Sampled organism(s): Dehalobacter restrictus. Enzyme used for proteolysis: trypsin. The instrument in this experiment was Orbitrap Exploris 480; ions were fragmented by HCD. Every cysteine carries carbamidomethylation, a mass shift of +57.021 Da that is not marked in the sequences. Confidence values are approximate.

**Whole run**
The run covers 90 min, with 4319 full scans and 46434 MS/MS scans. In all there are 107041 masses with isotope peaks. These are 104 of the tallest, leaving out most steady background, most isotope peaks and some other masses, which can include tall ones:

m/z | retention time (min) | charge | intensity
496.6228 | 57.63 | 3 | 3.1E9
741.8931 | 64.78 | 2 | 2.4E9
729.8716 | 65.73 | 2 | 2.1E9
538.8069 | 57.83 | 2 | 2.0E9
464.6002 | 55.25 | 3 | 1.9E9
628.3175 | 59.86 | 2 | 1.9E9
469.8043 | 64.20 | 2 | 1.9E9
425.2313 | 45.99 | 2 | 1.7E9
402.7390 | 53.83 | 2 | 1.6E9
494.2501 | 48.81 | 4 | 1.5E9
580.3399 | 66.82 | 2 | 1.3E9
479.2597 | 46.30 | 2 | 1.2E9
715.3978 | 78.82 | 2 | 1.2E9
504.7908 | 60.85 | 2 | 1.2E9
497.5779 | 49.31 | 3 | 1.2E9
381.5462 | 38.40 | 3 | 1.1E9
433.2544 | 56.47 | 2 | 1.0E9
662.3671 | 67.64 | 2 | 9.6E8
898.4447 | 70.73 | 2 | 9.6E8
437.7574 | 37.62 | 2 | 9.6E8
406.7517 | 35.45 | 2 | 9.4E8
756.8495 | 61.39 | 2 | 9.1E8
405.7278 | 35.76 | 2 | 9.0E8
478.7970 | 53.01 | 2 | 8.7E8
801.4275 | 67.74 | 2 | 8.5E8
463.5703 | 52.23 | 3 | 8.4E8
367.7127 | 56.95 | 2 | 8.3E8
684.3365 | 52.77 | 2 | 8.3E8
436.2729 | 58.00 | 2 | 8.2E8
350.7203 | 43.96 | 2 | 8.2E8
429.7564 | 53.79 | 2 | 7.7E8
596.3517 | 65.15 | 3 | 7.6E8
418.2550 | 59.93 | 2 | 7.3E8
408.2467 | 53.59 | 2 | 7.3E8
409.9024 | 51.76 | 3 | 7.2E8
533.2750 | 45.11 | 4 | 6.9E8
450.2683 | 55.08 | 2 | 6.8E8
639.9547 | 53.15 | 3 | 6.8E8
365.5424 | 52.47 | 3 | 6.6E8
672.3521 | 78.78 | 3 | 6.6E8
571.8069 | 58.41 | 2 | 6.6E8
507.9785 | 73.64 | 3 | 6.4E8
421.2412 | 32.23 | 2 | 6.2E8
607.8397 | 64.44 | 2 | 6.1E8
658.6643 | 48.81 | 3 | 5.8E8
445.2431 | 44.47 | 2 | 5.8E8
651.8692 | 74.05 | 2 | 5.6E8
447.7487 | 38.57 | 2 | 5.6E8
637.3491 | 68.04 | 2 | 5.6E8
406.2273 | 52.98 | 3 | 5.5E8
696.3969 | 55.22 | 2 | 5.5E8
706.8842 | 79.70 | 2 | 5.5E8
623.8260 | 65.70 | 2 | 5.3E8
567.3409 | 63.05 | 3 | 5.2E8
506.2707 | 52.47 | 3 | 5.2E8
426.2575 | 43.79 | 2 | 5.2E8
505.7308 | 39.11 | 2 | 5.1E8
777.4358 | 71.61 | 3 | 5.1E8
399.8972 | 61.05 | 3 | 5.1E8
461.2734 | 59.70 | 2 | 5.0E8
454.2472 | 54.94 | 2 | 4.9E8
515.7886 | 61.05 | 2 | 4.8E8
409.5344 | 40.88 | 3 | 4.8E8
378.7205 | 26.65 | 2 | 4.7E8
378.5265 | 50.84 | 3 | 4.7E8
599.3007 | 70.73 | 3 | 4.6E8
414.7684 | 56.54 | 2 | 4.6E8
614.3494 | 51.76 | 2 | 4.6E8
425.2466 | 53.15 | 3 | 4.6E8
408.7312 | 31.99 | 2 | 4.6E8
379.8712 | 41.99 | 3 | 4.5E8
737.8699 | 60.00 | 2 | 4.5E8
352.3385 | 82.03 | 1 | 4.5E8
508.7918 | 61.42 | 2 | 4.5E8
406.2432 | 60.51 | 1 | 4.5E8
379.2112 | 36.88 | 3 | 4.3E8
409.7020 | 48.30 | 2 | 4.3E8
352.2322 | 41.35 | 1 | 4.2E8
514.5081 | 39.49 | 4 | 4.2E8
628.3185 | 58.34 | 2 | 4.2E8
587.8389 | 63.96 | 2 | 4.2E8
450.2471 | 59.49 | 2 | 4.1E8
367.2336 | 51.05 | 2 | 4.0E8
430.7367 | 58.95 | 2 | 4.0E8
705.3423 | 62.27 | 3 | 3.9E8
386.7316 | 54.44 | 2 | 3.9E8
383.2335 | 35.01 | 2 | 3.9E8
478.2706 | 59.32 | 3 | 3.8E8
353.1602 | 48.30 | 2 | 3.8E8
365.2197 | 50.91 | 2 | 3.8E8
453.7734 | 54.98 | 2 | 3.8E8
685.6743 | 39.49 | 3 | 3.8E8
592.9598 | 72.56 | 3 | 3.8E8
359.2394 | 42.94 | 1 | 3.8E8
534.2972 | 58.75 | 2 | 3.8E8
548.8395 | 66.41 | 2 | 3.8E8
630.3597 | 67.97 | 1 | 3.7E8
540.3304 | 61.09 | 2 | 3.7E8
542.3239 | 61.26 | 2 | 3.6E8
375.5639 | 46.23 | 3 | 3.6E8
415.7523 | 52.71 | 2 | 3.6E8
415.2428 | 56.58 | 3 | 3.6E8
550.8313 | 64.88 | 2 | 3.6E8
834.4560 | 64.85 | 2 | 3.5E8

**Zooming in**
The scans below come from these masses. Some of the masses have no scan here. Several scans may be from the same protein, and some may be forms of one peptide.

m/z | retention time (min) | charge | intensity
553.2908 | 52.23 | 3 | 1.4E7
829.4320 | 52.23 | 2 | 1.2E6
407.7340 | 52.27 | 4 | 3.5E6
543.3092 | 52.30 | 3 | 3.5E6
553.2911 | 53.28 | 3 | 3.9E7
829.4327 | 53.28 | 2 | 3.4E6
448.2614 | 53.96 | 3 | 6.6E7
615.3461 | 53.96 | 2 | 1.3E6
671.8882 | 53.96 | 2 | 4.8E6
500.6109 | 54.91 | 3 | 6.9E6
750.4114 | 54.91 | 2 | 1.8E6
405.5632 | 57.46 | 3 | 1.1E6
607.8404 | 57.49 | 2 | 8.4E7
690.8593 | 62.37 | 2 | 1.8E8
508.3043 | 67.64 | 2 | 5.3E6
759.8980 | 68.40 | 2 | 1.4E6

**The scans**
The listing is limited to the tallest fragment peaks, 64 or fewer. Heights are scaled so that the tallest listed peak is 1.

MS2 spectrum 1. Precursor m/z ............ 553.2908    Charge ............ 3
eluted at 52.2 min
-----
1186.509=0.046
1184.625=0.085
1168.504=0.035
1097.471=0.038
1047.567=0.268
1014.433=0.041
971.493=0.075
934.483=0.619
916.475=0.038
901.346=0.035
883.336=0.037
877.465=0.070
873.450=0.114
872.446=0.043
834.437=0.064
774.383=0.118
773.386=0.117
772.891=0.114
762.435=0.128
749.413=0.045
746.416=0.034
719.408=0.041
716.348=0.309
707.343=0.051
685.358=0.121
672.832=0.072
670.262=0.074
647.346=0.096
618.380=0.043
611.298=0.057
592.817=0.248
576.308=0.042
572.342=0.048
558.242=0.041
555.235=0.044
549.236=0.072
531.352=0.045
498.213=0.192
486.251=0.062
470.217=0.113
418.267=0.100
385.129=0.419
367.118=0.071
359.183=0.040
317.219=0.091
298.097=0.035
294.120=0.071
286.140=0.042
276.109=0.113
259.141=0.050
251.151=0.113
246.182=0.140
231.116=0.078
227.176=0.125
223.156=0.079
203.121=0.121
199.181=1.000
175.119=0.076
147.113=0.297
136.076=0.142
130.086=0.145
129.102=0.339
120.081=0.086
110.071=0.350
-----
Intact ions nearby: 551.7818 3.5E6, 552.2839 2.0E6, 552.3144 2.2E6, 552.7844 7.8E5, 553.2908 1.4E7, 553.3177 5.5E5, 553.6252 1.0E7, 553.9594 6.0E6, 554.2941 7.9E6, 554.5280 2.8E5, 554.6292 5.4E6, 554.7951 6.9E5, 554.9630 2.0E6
Assigned peaks: 147.113 -> y(1)+ +K, 246.182 -> y(2)+ +V, 317.219 -> y(3)+ +A, 418.267 -> y(4)+ +T, 531.352 -> y(5)+ +L, 618.380 -> y(6)+ +S, 762.435 -> y(8)+ +GS, 877.465 -> y(9)+ +N(deam), 934.483 -> y(10)+ +G, 1047.567 -> y(11)+ +L, 1184.625 -> y(12)+ +H, 592.817 -> y(12)++, 672.832 -> y(13)++ +C, 716.348 -> y(14)++ +S, 772.891 -> y(15)++ +I, 227.176 -> b(2)+ +LI, 611.298 -> b(5)+ +SCH, 129.102 -> y(1)-H2O+, 130.086 -> y(1)-NH3+, 916.475 -> y(10)-H2O+, 707.343 -> y(14)-H2O++, 199.181 -> a(2)+, 223.156 -> int HL-CO, 251.151 -> int HL, 286.140 -> int LGN(deam), 298.097 -> int CH, 367.118 -> int SCH-H2O, 385.129 -> int SCH, 498.213 -> int ISCH, 110.071 -> Imm-H, 773.386 -> y(15)++ isotope
Likeliest peptide: LISCHLGN(deam)GSSLTAVK (near certain)

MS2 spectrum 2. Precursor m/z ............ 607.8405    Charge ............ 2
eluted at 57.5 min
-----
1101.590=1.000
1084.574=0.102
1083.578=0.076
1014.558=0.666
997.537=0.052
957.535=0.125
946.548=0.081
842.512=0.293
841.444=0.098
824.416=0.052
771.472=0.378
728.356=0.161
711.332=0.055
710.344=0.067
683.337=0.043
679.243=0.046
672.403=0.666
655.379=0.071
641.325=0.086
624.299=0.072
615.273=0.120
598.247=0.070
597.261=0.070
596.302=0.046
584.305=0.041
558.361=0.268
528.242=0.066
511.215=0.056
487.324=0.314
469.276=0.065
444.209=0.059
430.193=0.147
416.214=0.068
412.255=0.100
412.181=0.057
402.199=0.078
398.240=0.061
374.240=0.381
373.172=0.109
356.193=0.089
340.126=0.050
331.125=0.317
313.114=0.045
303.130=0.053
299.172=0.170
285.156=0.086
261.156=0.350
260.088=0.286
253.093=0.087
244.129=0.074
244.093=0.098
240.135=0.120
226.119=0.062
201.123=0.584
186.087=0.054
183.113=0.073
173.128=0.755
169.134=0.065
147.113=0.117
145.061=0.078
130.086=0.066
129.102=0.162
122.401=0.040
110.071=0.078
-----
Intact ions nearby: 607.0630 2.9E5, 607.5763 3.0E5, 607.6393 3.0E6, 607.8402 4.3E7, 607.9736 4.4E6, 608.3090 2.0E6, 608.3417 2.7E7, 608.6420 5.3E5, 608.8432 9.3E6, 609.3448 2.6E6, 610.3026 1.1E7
Assigned peaks: 147.113 -> y(1)+ +K, 261.156 -> y(2)+ +N, 374.240 -> y(3)+ +L, 487.324 -> y(4)+ +L, 558.361 -> y(5)+ +A, 672.403 -> y(6)+ +N, 771.472 -> y(7)+ +V, 842.512 -> y(8)+ +A, 957.535 -> y(9)+ +D, 1014.558 -> y(10)+ +G, 1101.590 -> y(11)+ +S, 201.123 -> b(2)+ +IS, 373.172 -> b(4)+ +GD, 444.209 -> b(5)+ +A, 728.356 -> b(8)+ +VNA, 841.444 -> b(9)+ +L, 129.102 -> y(1)-H2O+, 130.086 -> y(1)-NH3+, 244.129 -> y(2)-NH3+, 655.379 -> y(6)-NH3+, 997.537 -> y(10)-NH3+, 1083.578 -> y(11)-H2O+, 183.113 -> b(2)-H2O+, 240.135 -> b(3)-H2O+, 710.344 -> b(8)-H2O+, 711.332 -> b(8)-NH3+, 824.416 -> b(9)-NH3+, 173.128 -> a(2)+, 416.214 -> a(5)+, 145.061 -> int SG, 186.087 -> int NA, 244.093 -> int GDA, 260.088 -> int SGD, 285.156 -> int AVN, 299.172 -> int NAL, 331.125 -> int SGDA, 356.193 -> int AVNA, 398.240 -> int VNAL, 412.255 -> int NALL, 1084.574 -> y(11)-H2O+ isotope
Likeliest peptide: ISGDAVNALLNK (near certain)

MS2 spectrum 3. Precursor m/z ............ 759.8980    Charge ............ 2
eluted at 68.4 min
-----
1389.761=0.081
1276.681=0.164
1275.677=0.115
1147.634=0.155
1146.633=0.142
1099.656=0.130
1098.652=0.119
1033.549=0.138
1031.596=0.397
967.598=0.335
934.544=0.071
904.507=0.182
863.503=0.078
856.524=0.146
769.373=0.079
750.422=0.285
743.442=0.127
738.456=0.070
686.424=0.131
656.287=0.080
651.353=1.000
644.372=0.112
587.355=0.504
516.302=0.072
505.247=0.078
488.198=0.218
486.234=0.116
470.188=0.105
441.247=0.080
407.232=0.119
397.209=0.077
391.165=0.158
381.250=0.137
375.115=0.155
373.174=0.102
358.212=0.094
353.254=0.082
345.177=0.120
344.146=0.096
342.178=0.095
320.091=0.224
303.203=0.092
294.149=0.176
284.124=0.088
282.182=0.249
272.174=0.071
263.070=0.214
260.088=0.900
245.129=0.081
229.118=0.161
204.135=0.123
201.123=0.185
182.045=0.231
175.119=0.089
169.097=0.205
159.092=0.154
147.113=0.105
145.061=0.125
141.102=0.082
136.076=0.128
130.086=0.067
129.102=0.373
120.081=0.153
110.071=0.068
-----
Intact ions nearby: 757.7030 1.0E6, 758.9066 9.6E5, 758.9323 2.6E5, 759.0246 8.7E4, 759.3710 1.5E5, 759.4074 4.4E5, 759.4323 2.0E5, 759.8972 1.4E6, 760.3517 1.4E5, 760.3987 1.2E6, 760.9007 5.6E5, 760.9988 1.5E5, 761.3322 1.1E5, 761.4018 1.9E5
Assigned peaks: 147.113 -> y(1)+ +K, 294.149 -> y(2)+ +M(ox), 407.232 -> y(3)+ +I, 651.353 -> y(5)+ +PF, 750.422 -> y(6)+ +V, 863.503 -> y(7)+ +I, 934.544 -> y(8)+ +A, 1031.596 -> y(9)+ +P, 516.302 -> y(9)++, 1146.633 -> y(10)+ +D, 145.061 -> b(2)+ +SG, 260.088 -> b(3)+ +D, 373.174 -> b(4)+ +L, 488.198 -> b(5)+ +D, 656.287 -> b(7)+ +PA, 769.373 -> b(8)+ +I, 129.102 -> y(1)-H2O+, 130.086 -> y(1)-NH3+, 587.355 -> y(5)-CH4SO+, 686.424 -> y(6)-CH4SO+, 967.598 -> y(9)-CH4SO+, 470.188 -> b(5)-H2O+, 345.177 -> a(4)+, 282.182 -> int PAI, 284.124 -> int DPA, 344.146 -> int DLD, 358.212 -> int PFI, 381.250 -> int PAIV, 397.209 -> int LDPA, 505.247 -> int PFIM(ox), 120.081 -> Imm-F, 1147.634 -> y(10)+ isotope
Likeliest peptide: SGDLDPAIVPFIM(ox)K (near certain)
Apparently also in the isolation window: DM(ox)GVEILVNQVVGK/2 at m/z 758.91, with 204.135 -> y(2)+, 263.070 -> b(2)+, 303.203 -> y(3)+, 320.091 -> b(3)+, 644.372 -> y(6)+, 743.442 -> y(7)+, 856.524 -> y(8)+, 1098.652 -> y(10)+

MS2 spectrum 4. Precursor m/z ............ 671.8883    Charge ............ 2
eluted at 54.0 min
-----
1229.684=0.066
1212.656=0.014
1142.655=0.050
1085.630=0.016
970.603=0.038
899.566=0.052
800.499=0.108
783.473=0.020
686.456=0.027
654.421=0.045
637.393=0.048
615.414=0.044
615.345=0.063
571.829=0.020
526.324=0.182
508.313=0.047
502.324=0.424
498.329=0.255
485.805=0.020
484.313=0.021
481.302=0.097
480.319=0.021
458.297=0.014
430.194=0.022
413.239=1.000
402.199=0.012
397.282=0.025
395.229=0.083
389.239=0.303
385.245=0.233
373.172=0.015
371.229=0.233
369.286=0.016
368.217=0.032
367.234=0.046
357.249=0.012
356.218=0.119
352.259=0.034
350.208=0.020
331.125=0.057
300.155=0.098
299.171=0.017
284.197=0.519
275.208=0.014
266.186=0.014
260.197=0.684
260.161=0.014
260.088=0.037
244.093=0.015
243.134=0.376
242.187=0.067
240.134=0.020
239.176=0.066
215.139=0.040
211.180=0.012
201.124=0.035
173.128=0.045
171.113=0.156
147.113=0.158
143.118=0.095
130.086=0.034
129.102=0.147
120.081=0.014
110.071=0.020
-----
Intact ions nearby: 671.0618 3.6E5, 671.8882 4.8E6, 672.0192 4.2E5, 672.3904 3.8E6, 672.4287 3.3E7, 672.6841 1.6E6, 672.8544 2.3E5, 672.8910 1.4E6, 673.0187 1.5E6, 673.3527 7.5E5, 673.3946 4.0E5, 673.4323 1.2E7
Against scan 2, this peptide measures about 128.10 Da heavier. Recurring here: that scan's b(2)+, b(4)+ and y(1)+. Moved by the same mass: scan 2's y(4)+ to 615.414 (y(5)+ here), y(5)+ to 686.456 (y(6)+ here), y(6)+ to 800.499 (y(7)+ here), y(7)+ to 899.566 (y(8)+ here), y(8)+ to 970.603 (y(9)+ here).
Assigned peaks: 147.113 -> y(1)+ +K, 275.208 -> y(2)+ +K, 615.414 -> y(5)+ +LLN, 686.456 -> y(6)+ +A, 800.499 -> y(7)+ +N, 899.566 -> y(8)+ +V, 970.603 -> y(9)+ +A, 485.805 -> y(9)++, 1085.630 -> y(10)+ +D, 1142.655 -> y(11)+ +G, 571.829 -> y(11)++, 1229.684 -> y(12)+ +S, 615.345 -> y(12)++, 201.124 -> b(2)+ +IS, 373.172 -> b(4)+ +GD, 129.102 -> y(1)-H2O+, 130.086 -> y(1)-NH3+, 783.473 -> y(7)-NH3+, 1212.656 -> y(12)-NH3+, 240.134 -> b(3)-H2O+, 173.128 -> a(2)+
Likeliest peptide: ISGDAVNALLNKK (very likely)

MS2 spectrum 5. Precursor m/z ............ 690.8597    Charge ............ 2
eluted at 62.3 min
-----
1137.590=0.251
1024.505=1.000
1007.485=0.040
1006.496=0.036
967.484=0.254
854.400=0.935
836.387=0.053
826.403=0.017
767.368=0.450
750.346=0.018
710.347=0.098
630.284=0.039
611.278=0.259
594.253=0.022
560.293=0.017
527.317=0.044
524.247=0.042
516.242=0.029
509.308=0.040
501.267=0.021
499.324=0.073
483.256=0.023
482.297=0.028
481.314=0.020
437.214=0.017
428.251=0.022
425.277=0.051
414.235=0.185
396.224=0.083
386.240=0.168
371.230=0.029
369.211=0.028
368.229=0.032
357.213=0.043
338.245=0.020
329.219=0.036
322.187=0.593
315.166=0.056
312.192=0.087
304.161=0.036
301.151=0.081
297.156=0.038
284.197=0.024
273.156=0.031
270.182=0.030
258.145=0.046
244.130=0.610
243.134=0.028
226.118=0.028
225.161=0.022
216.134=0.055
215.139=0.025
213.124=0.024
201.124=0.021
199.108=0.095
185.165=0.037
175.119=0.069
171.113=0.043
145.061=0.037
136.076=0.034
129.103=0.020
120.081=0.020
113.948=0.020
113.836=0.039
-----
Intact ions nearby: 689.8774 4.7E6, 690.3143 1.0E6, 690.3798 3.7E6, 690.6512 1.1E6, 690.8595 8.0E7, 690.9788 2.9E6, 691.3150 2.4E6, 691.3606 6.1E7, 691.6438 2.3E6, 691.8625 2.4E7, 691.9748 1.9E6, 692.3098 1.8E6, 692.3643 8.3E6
Assigned peaks: 175.119 -> y(1)+ +R, 322.187 -> y(2)+ +F, 437.214 -> y(3)+ +D, 524.247 -> y(4)+ +S, 611.278 -> y(5)+ +S, 710.347 -> y(6)+ +V, 767.368 -> y(7)+ +G, 854.400 -> y(8)+ +S, 967.484 -> y(9)+ +L, 1024.505 -> y(10)+ +G, 1137.590 -> y(11)+ +L, 145.061 -> b(2)+ +SG, 244.130 -> b(3)+ +V, 357.213 -> b(4)+ +L, 414.235 -> b(5)+ +G, 527.317 -> b(6)+ +L, 594.253 -> y(5)-NH3+, 750.346 -> y(7)-NH3+, 836.387 -> y(8)-H2O+, 1006.496 -> y(10)-H2O+, 1007.485 -> y(10)-NH3+, 560.293 -> y(11)-H2O++, 226.118 -> b(3)-H2O+, 396.224 -> b(5)-H2O+, 509.308 -> b(6)-H2O+, 216.134 -> a(3)+, 329.219 -> a(4)+, 386.240 -> a(5)+, 499.324 -> a(6)+, 171.113 -> int LG, 201.124 -> int LS, 258.145 -> int GLS, 270.182 -> int GVL, 284.197 -> int LGL, 315.166 -> int GLSG, 371.230 -> int LGLS, 120.081 -> Imm-F
Likeliest peptide: SGVLGLSGVSSDFR (near certain)

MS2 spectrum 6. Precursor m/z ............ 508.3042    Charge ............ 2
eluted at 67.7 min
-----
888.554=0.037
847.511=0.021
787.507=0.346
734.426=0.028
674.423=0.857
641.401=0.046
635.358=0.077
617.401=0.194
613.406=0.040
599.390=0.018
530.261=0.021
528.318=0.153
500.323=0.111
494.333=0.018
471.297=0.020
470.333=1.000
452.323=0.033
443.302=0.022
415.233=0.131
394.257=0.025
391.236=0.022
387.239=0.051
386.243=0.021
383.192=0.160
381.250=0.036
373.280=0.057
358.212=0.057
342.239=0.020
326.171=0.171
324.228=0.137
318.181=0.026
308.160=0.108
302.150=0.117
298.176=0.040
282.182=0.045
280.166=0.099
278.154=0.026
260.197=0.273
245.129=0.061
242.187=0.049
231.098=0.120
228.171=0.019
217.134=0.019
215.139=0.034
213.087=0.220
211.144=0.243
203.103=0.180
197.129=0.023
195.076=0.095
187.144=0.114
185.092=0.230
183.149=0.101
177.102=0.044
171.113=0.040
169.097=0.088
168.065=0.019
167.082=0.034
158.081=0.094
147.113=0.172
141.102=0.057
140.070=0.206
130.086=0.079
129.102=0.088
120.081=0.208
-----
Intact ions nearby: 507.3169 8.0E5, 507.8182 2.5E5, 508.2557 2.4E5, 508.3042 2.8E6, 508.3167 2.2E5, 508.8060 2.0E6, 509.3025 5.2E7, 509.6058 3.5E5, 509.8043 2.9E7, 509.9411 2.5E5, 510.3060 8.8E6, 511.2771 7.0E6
Assigned peaks: 147.113 -> y(1)+ +K, 278.154 -> y(2)+ +M, 391.236 -> y(3)+ +I, 635.358 -> y(5)+ +PF, 318.181 -> y(5)++, 734.426 -> y(6)+ +V, 847.511 -> y(7)+ +I, 169.097 -> b(2)+ +PA, 282.182 -> b(3)+ +I, 381.250 -> b(4)+ +V, 129.102 -> y(1)-H2O+, 130.086 -> y(1)-NH3+, 141.102 -> a(2)+, 120.081 -> Imm-F
Likeliest peptide: PAIVPFIMK (likely)

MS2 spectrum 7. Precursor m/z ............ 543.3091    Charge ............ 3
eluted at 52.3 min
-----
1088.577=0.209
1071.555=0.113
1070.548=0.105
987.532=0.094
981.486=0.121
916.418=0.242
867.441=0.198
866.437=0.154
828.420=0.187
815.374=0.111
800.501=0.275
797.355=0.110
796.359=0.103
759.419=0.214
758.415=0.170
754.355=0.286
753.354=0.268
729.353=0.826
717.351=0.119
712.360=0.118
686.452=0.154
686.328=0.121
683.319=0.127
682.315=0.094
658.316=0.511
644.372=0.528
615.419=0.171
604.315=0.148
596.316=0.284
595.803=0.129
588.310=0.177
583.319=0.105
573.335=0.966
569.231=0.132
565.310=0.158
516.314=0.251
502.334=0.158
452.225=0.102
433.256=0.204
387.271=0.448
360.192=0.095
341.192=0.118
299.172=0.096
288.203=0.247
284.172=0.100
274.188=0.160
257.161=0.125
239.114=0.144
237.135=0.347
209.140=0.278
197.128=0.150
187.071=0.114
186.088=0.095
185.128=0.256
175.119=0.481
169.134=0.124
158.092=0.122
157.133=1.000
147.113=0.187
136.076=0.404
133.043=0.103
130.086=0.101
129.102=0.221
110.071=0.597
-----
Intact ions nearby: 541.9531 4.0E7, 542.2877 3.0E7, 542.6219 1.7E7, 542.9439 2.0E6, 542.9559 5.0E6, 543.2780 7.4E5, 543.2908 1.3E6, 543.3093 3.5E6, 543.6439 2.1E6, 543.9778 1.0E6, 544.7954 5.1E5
Compared with scan 4, this peptide measures about 285.14 Da heavier. The peaks in common include that scan's y(1)+, y(5)+, y(6)+ and y(7)+. Shifted by that mass: scan 4's b(4)+ to 658.316 (b(6)+ here).
Assigned peaks: 147.113 -> y(1)+ +K, 502.334 -> y(4)+ +LNK, 615.419 -> y(5)+ +L, 686.452 -> y(6)+ +A, 800.501 -> y(7)+ +N, 658.316 -> b(6)+, 729.353 -> b(7)+ +A, 828.420 -> b(8)+ +V, 129.102 -> y(1)-H2O+, 130.086 -> y(1)-NH3+
Likeliest peptide: ERISGDAVNALLNKK (near certain)
Apparently also in the isolation window: ALNTHTDLNAGELVR/3 at m/z 541.95, with 175.119 -> y(1)+, 185.128 -> b(2)+, 274.188 -> y(2)+, 299.172 -> b(3)+, 387.271 -> y(3)+, 516.314 -> y(4)+, 573.335 -> y(5)+, 644.372 -> y(6)+, 753.354 -> b(7)+, 758.415 -> y(7)+, 866.437 -> b(8)+

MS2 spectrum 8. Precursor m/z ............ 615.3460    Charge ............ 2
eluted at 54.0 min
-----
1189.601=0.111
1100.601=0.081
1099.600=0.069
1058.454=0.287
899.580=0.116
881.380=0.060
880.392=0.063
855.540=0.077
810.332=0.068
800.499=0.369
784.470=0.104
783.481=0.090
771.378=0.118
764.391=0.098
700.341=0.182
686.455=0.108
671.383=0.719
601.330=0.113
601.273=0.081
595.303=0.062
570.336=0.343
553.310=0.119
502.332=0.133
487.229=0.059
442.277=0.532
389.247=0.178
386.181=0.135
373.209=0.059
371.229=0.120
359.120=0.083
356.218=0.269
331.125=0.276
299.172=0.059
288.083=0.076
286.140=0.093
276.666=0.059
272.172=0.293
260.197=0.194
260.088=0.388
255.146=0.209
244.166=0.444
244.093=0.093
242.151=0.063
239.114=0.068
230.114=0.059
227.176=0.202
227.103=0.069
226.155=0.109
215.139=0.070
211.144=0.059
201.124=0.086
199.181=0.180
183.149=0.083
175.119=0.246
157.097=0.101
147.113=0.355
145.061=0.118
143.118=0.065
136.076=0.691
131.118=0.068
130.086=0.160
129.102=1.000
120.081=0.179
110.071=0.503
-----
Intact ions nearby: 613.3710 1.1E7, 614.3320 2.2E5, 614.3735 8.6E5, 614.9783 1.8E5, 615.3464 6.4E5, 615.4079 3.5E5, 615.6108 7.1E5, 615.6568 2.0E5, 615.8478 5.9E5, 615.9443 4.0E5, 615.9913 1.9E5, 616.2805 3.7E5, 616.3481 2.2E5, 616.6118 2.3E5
Compared with scan 4, the neutral mass is about 113.08 Da lighter. The two peak together, so the shorter may have broken off the longer in the ion source. The peaks in common include scan 4's y(1)+, y(6)+ and y(7)+. Moved by the same mass: scan 4's b(4)+ to 260.088 (b(3)+ here), y(5)+ to 502.332 (y(4)+ here).
Assigned peaks: 147.113 -> y(1)+ +K, 389.247 -> y(3)+ +NK, 502.332 -> y(4)+ +L, 686.455 -> y(6)+ +AL, 800.499 -> y(7)+ +N, 145.061 -> b(2)+ +SG, 260.088 -> b(3)+ +D, 331.125 -> b(4)+ +A, 129.102 -> y(1)-H2O+, 130.086 -> y(1)-NH3+
Likeliest peptide: SGDAVNALLNKK (near certain)

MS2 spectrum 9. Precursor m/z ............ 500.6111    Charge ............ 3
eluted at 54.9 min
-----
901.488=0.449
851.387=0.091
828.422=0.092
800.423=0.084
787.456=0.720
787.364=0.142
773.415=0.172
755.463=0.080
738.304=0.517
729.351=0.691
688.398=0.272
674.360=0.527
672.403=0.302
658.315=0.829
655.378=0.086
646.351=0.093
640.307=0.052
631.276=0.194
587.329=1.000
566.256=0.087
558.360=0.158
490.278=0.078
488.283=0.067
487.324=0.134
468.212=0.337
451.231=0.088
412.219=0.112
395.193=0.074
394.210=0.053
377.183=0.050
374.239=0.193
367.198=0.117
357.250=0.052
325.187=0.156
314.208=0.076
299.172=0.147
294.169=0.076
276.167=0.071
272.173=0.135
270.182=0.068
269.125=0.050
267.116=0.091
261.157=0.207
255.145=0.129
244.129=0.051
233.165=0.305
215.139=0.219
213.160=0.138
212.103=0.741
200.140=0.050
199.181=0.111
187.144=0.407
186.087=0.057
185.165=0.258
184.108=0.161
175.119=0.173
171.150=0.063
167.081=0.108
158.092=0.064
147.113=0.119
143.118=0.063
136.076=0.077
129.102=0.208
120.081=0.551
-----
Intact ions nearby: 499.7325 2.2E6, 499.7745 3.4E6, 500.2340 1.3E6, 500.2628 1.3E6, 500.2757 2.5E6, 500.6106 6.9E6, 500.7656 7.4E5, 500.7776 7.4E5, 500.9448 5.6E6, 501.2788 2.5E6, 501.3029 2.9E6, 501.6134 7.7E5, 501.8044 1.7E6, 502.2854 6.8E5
Against scan 7, the neutral mass is about 128.09 Da lighter. Recurring here: scan 7's b(6)+, b(7)+, b(8)+ and y(1)+. Moved by the same mass: scan 7's y(4)+ to 374.239 (y(3)+ here), y(5)+ to 487.324 (y(4)+ here), y(6)+ to 558.360 (y(5)+ here), y(7)+ to 672.403 (y(6)+ here).
Assigned peaks: 147.113 -> y(1)+ +K, 261.157 -> y(2)+ +N, 374.239 -> y(3)+ +L, 487.324 -> y(4)+ +L, 558.360 -> y(5)+ +A, 672.403 -> y(6)+ +N, 658.315 -> b(6)+, 729.351 -> b(7)+ +A, 828.422 -> b(8)+ +V, 129.102 -> y(1)-H2O+, 244.129 -> y(2)-NH3+, 655.378 -> y(6)-NH3+, 269.125 -> b(2)-NH3+, 640.307 -> b(6)-H2O+, 800.423 -> a(8)+, 299.172 -> int NAL
Likeliest peptide: ERISGDAVNALLNK (near certain)

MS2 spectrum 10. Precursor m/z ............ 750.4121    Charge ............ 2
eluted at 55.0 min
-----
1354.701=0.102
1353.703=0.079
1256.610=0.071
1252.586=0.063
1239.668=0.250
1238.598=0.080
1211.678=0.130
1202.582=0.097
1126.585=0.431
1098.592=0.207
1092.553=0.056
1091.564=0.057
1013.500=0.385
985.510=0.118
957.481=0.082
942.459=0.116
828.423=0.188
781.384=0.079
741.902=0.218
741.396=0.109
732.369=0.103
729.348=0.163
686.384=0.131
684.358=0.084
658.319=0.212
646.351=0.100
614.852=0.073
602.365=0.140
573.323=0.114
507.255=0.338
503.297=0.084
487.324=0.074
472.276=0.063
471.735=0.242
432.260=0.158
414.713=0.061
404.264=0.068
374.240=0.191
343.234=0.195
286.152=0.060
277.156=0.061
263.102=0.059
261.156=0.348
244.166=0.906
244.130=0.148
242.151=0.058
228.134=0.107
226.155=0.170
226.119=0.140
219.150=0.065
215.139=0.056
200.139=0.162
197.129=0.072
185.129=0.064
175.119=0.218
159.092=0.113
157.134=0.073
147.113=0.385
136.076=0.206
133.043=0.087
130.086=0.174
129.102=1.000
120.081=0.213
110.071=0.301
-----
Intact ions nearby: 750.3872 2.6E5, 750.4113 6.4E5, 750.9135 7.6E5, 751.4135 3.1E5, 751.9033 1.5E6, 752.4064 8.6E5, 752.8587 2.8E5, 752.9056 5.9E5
Same neutral mass as scan 9, at another charge and at about the same time. Shared peaks include that scan's b(6)+, b(7)+, b(8)+, y(1)+, y(2)+, y(3)+ and y(4)+.
Assigned peaks: 147.113 -> y(1)+ +K, 261.156 -> y(2)+ +N, 374.240 -> y(3)+ +L, 487.324 -> y(4)+ +L, 286.152 -> b(2)+ +ER, 658.319 -> b(6)+, 729.348 -> b(7)+ +A, 828.423 -> b(8)+ +V, 414.713 -> b(8)++, 942.459 -> b(9)+ +N, 471.735 -> b(9)++, 1013.500 -> b(10)+ +A, 507.255 -> b(10)++, 1126.585 -> b(11)+ +L, 1239.668 -> b(12)+ +L, 1353.703 -> b(13)+ +N, 129.102 -> y(1)-H2O+, 130.086 -> y(1)-NH3+, 244.130 -> y(2)-NH3+, 985.510 -> a(10)+, 1098.592 -> a(11)+, 1211.678 -> a(12)+, 741.902 -> parent-NH3++, 1354.701 -> b(13)+ isotope
Likeliest peptide: ERISGDAVNALLNK (near certain)

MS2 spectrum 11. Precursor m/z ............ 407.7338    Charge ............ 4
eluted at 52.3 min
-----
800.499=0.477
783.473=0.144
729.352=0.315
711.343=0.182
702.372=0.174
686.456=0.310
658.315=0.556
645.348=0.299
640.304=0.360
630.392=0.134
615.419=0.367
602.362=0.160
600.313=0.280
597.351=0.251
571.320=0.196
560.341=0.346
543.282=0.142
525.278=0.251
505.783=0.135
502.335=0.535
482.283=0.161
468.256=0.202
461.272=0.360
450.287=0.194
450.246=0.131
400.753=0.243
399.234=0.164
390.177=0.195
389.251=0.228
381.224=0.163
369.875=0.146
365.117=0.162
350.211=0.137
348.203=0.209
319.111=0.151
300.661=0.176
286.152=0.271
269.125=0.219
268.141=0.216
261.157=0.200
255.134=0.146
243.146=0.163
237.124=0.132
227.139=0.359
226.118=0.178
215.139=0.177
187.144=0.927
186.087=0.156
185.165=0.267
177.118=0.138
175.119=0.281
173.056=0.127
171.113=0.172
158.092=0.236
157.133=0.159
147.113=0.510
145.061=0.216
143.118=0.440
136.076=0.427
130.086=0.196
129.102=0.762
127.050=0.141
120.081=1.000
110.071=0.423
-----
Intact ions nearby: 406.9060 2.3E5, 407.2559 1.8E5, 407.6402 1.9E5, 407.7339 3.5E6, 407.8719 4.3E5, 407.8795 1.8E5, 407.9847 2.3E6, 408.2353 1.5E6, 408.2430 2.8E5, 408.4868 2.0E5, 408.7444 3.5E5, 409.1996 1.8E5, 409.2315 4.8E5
The same neutral mass as scan 7, at another charge and at about the same time. The peaks in common include that scan's b(6)+, b(7)+, y(1)+, y(4)+, y(5)+, y(6)+ and y(7)+.
Assigned peaks: 147.113 -> y(1)+ +K, 389.251 -> y(3)+ +NK, 502.335 -> y(4)+ +L, 615.419 -> y(5)+ +L, 686.456 -> y(6)+ +A, 800.499 -> y(7)+ +N, 400.753 -> y(7)++, 450.287 -> y(8)++ +V, 286.152 -> b(2)+ +ER, 399.234 -> b(3)+ +I, 658.315 -> b(6)+ +SGD, 729.352 -> b(7)+ +A, 129.102 -> y(1)-H2O+, 130.086 -> y(1)-NH3+, 783.473 -> y(7)-NH3+, 268.141 -> b(2)-H2O+, 269.125 -> b(2)-NH3+, 381.224 -> b(3)-H2O+, 468.256 -> b(4)-H2O+, 525.278 -> b(5)-H2O+, 640.304 -> b(6)-H2O+, 711.343 -> b(7)-H2O+
Likeliest peptide: ERISGDAVNALLNKK (near certain)

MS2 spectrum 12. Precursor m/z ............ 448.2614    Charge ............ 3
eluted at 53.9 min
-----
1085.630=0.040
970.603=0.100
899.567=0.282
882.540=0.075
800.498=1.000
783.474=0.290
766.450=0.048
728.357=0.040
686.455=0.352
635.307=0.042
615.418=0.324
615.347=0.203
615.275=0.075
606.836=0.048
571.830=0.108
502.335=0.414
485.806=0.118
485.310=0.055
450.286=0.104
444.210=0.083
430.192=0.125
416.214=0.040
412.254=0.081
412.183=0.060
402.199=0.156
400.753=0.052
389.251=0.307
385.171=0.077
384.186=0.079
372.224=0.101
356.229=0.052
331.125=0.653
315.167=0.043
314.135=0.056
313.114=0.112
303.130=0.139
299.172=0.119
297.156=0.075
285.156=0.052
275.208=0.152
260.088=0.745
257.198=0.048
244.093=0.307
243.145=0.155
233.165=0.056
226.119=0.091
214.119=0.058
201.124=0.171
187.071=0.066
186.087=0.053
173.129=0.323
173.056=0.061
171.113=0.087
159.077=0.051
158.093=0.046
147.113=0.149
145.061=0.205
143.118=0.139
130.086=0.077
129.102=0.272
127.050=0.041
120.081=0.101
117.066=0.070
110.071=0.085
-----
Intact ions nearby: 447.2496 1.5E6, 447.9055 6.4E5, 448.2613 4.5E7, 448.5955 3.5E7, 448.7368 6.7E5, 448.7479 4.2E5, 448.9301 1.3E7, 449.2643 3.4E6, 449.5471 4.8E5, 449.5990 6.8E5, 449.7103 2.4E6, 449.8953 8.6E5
The same neutral mass as scan 4, in a different charge state and at about the same time. The peaks in common include scan 4's y(6)+, y(7)+, y(8)+, y(9)+, y(9)++, y(10)+, y(11)++ and y(12)++.
Assigned peaks: 147.113 -> y(1)+ +K, 275.208 -> y(2)+ +K, 389.251 -> y(3)+ +N, 502.335 -> y(4)+ +L, 615.418 -> y(5)+ +L, 686.455 -> y(6)+ +A, 800.498 -> y(7)+ +N, 400.753 -> y(7)++, 899.567 -> y(8)+ +V, 450.286 -> y(8)++, 970.603 -> y(9)+ +A, 485.806 -> y(9)++, 1085.630 -> y(10)+ +D, 571.830 -> y(11)++ +G, 615.347 -> y(12)++ +S, 201.124 -> b(2)+ +IS, 444.210 -> b(5)+ +GDA, 728.357 -> b(8)+ +VNA, 129.102 -> y(1)-H2O+, 130.086 -> y(1)-NH3+, 257.198 -> y(2)-H2O+, 372.224 -> y(3)-NH3+, 485.310 -> y(4)-NH3+, 783.474 -> y(7)-NH3+, 882.540 -> y(8)-NH3+, 606.836 -> y(12)-NH3++, 173.129 -> a(2)+, 416.214 -> a(5)+, 117.066 -> int SG-CO, 127.050 -> int SG-H2O, 143.118 -> int AV-CO, 145.061 -> int SG, 158.093 -> int NA-CO, 159.077 -> int DA-CO, 171.113 -> int AV, 173.056 -> int GD, 186.087 -> int NA, 187.071 -> int DA, 214.119 -> int VN, 243.145 -> int NK, 244.093 -> int GDA, 260.088 -> int SGD, 285.156 -> int AVN, 299.172 -> int NAL, 331.125 -> int SGDA, 356.229 -> int LNK, 412.254 -> int NALL
Likeliest peptide: ISGDAVNALLNKK (near certain)

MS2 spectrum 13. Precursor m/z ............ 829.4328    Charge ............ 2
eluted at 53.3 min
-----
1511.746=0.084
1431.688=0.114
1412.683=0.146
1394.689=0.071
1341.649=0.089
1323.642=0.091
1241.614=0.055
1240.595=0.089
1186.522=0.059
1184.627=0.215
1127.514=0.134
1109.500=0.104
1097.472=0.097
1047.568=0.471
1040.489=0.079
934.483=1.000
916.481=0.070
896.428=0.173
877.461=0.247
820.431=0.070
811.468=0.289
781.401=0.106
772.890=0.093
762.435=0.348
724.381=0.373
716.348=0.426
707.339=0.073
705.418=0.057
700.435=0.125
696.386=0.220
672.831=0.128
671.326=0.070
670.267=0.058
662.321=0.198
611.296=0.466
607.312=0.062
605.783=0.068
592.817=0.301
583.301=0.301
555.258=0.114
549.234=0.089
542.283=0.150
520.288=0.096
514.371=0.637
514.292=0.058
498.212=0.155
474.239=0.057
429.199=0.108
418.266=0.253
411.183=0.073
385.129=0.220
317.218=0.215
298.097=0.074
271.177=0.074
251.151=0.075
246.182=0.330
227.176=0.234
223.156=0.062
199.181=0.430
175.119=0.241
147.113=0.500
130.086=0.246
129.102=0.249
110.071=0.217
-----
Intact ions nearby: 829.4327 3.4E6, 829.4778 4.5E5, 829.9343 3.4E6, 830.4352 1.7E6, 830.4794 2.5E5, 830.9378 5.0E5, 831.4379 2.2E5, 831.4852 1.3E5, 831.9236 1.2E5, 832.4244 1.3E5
The same neutral mass as scan 1, at another charge. The peaks in common include that scan's y(9)+, y(10)+, y(11)+, y(12)+, y(12)++, y(13)++, y(14)++ and y(15)++.
Assigned peaks: 147.113 -> y(1)+ +K, 246.182 -> y(2)+ +V, 317.218 -> y(3)+ +A, 418.266 -> y(4)+ +T, 705.418 -> y(7)+ +SSL, 762.435 -> y(8)+ +G, 877.461 -> y(9)+ +N(deam), 934.483 -> y(10)+ +G, 1047.568 -> y(11)+ +L, 1184.627 -> y(12)+ +H, 592.817 -> y(12)++, 672.831 -> y(13)++ +C, 1431.688 -> y(14)+ +S, 716.348 -> y(14)++, 772.890 -> y(15)++ +I, 227.176 -> b(2)+ +LI, 474.239 -> b(4)+ +SC, 611.296 -> b(5)+ +H, 724.381 -> b(6)+ +L, 781.401 -> b(7)+ +G, 896.428 -> b(8)+ +N(deam), 1040.489 -> b(10)+ +GS, 1127.514 -> b(11)+ +S, 1240.595 -> b(12)+ +L, 1341.649 -> b(13)+ +T, 671.326 -> b(13)++, 1412.683 -> b(14)+ +A, 1511.746 -> b(15)+ +V, 129.102 -> y(1)-H2O+, 130.086 -> y(1)-NH3+, 916.481 -> y(10)-H2O+, 707.339 -> y(14)-H2O++, 1109.500 -> b(11)-H2O+, 555.258 -> b(11)-H2O++, 1323.642 -> b(13)-H2O+, 662.321 -> b(13)-H2O++, 199.181 -> a(2)+, 583.301 -> a(5)+, 696.386 -> a(6)+, 820.431 -> parent-H2O++, 223.156 -> int HL-CO, 251.151 -> int HL, 298.097 -> int CH, 385.129 -> int SCH, 411.183 -> int CHL, 498.212 -> int ISCH, 110.071 -> Imm-H
Likeliest peptide: LISCHLGN(deam)GSSLTAVK (near certain)

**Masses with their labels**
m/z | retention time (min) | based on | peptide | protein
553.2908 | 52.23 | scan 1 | LISCHLGN(deam)GSSLTAVK | ackA
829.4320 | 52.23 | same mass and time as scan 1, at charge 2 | LISCHLGN(deam)GSSLTAVK | ackA
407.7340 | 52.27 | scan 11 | ERISGDAVNALLNKK | ackA
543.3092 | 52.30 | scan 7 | ERISGDAVNALLNKK | ackA
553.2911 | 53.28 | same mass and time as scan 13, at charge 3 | LISCHLGN(deam)GSSLTAVK | ackA
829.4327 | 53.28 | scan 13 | LISCHLGN(deam)GSSLTAVK | ackA
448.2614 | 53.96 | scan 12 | ISGDAVNALLNKK | ackA
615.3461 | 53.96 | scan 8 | SGDAVNALLNKK | ackA
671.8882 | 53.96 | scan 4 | ISGDAVNALLNKK | ackA
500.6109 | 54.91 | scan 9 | ERISGDAVNALLNK | ackA
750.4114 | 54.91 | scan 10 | ERISGDAVNALLNK | ackA
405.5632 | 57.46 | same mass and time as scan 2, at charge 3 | ISGDAVNALLNK | ackA
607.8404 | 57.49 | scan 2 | ISGDAVNALLNK | ackA
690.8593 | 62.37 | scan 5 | SGVLGLSGVSSDFR | ackA
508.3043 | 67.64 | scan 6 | PAIVPFIMK (uncertain) | ackA, if the peptide is right
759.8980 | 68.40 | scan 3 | SGDLDPAIVPFIM(ox)K | ackA

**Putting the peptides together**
- Scans 1, 2, 3, 4, 5, 7, 8, 9, 10, 11, 12 and 13: 8 peptides of Acetate kinase (ackA, A0A857DHN5). These scans cover residues 204-219, 242-255 and 257-285 of its 400 residues. Scan 6 may belong here too.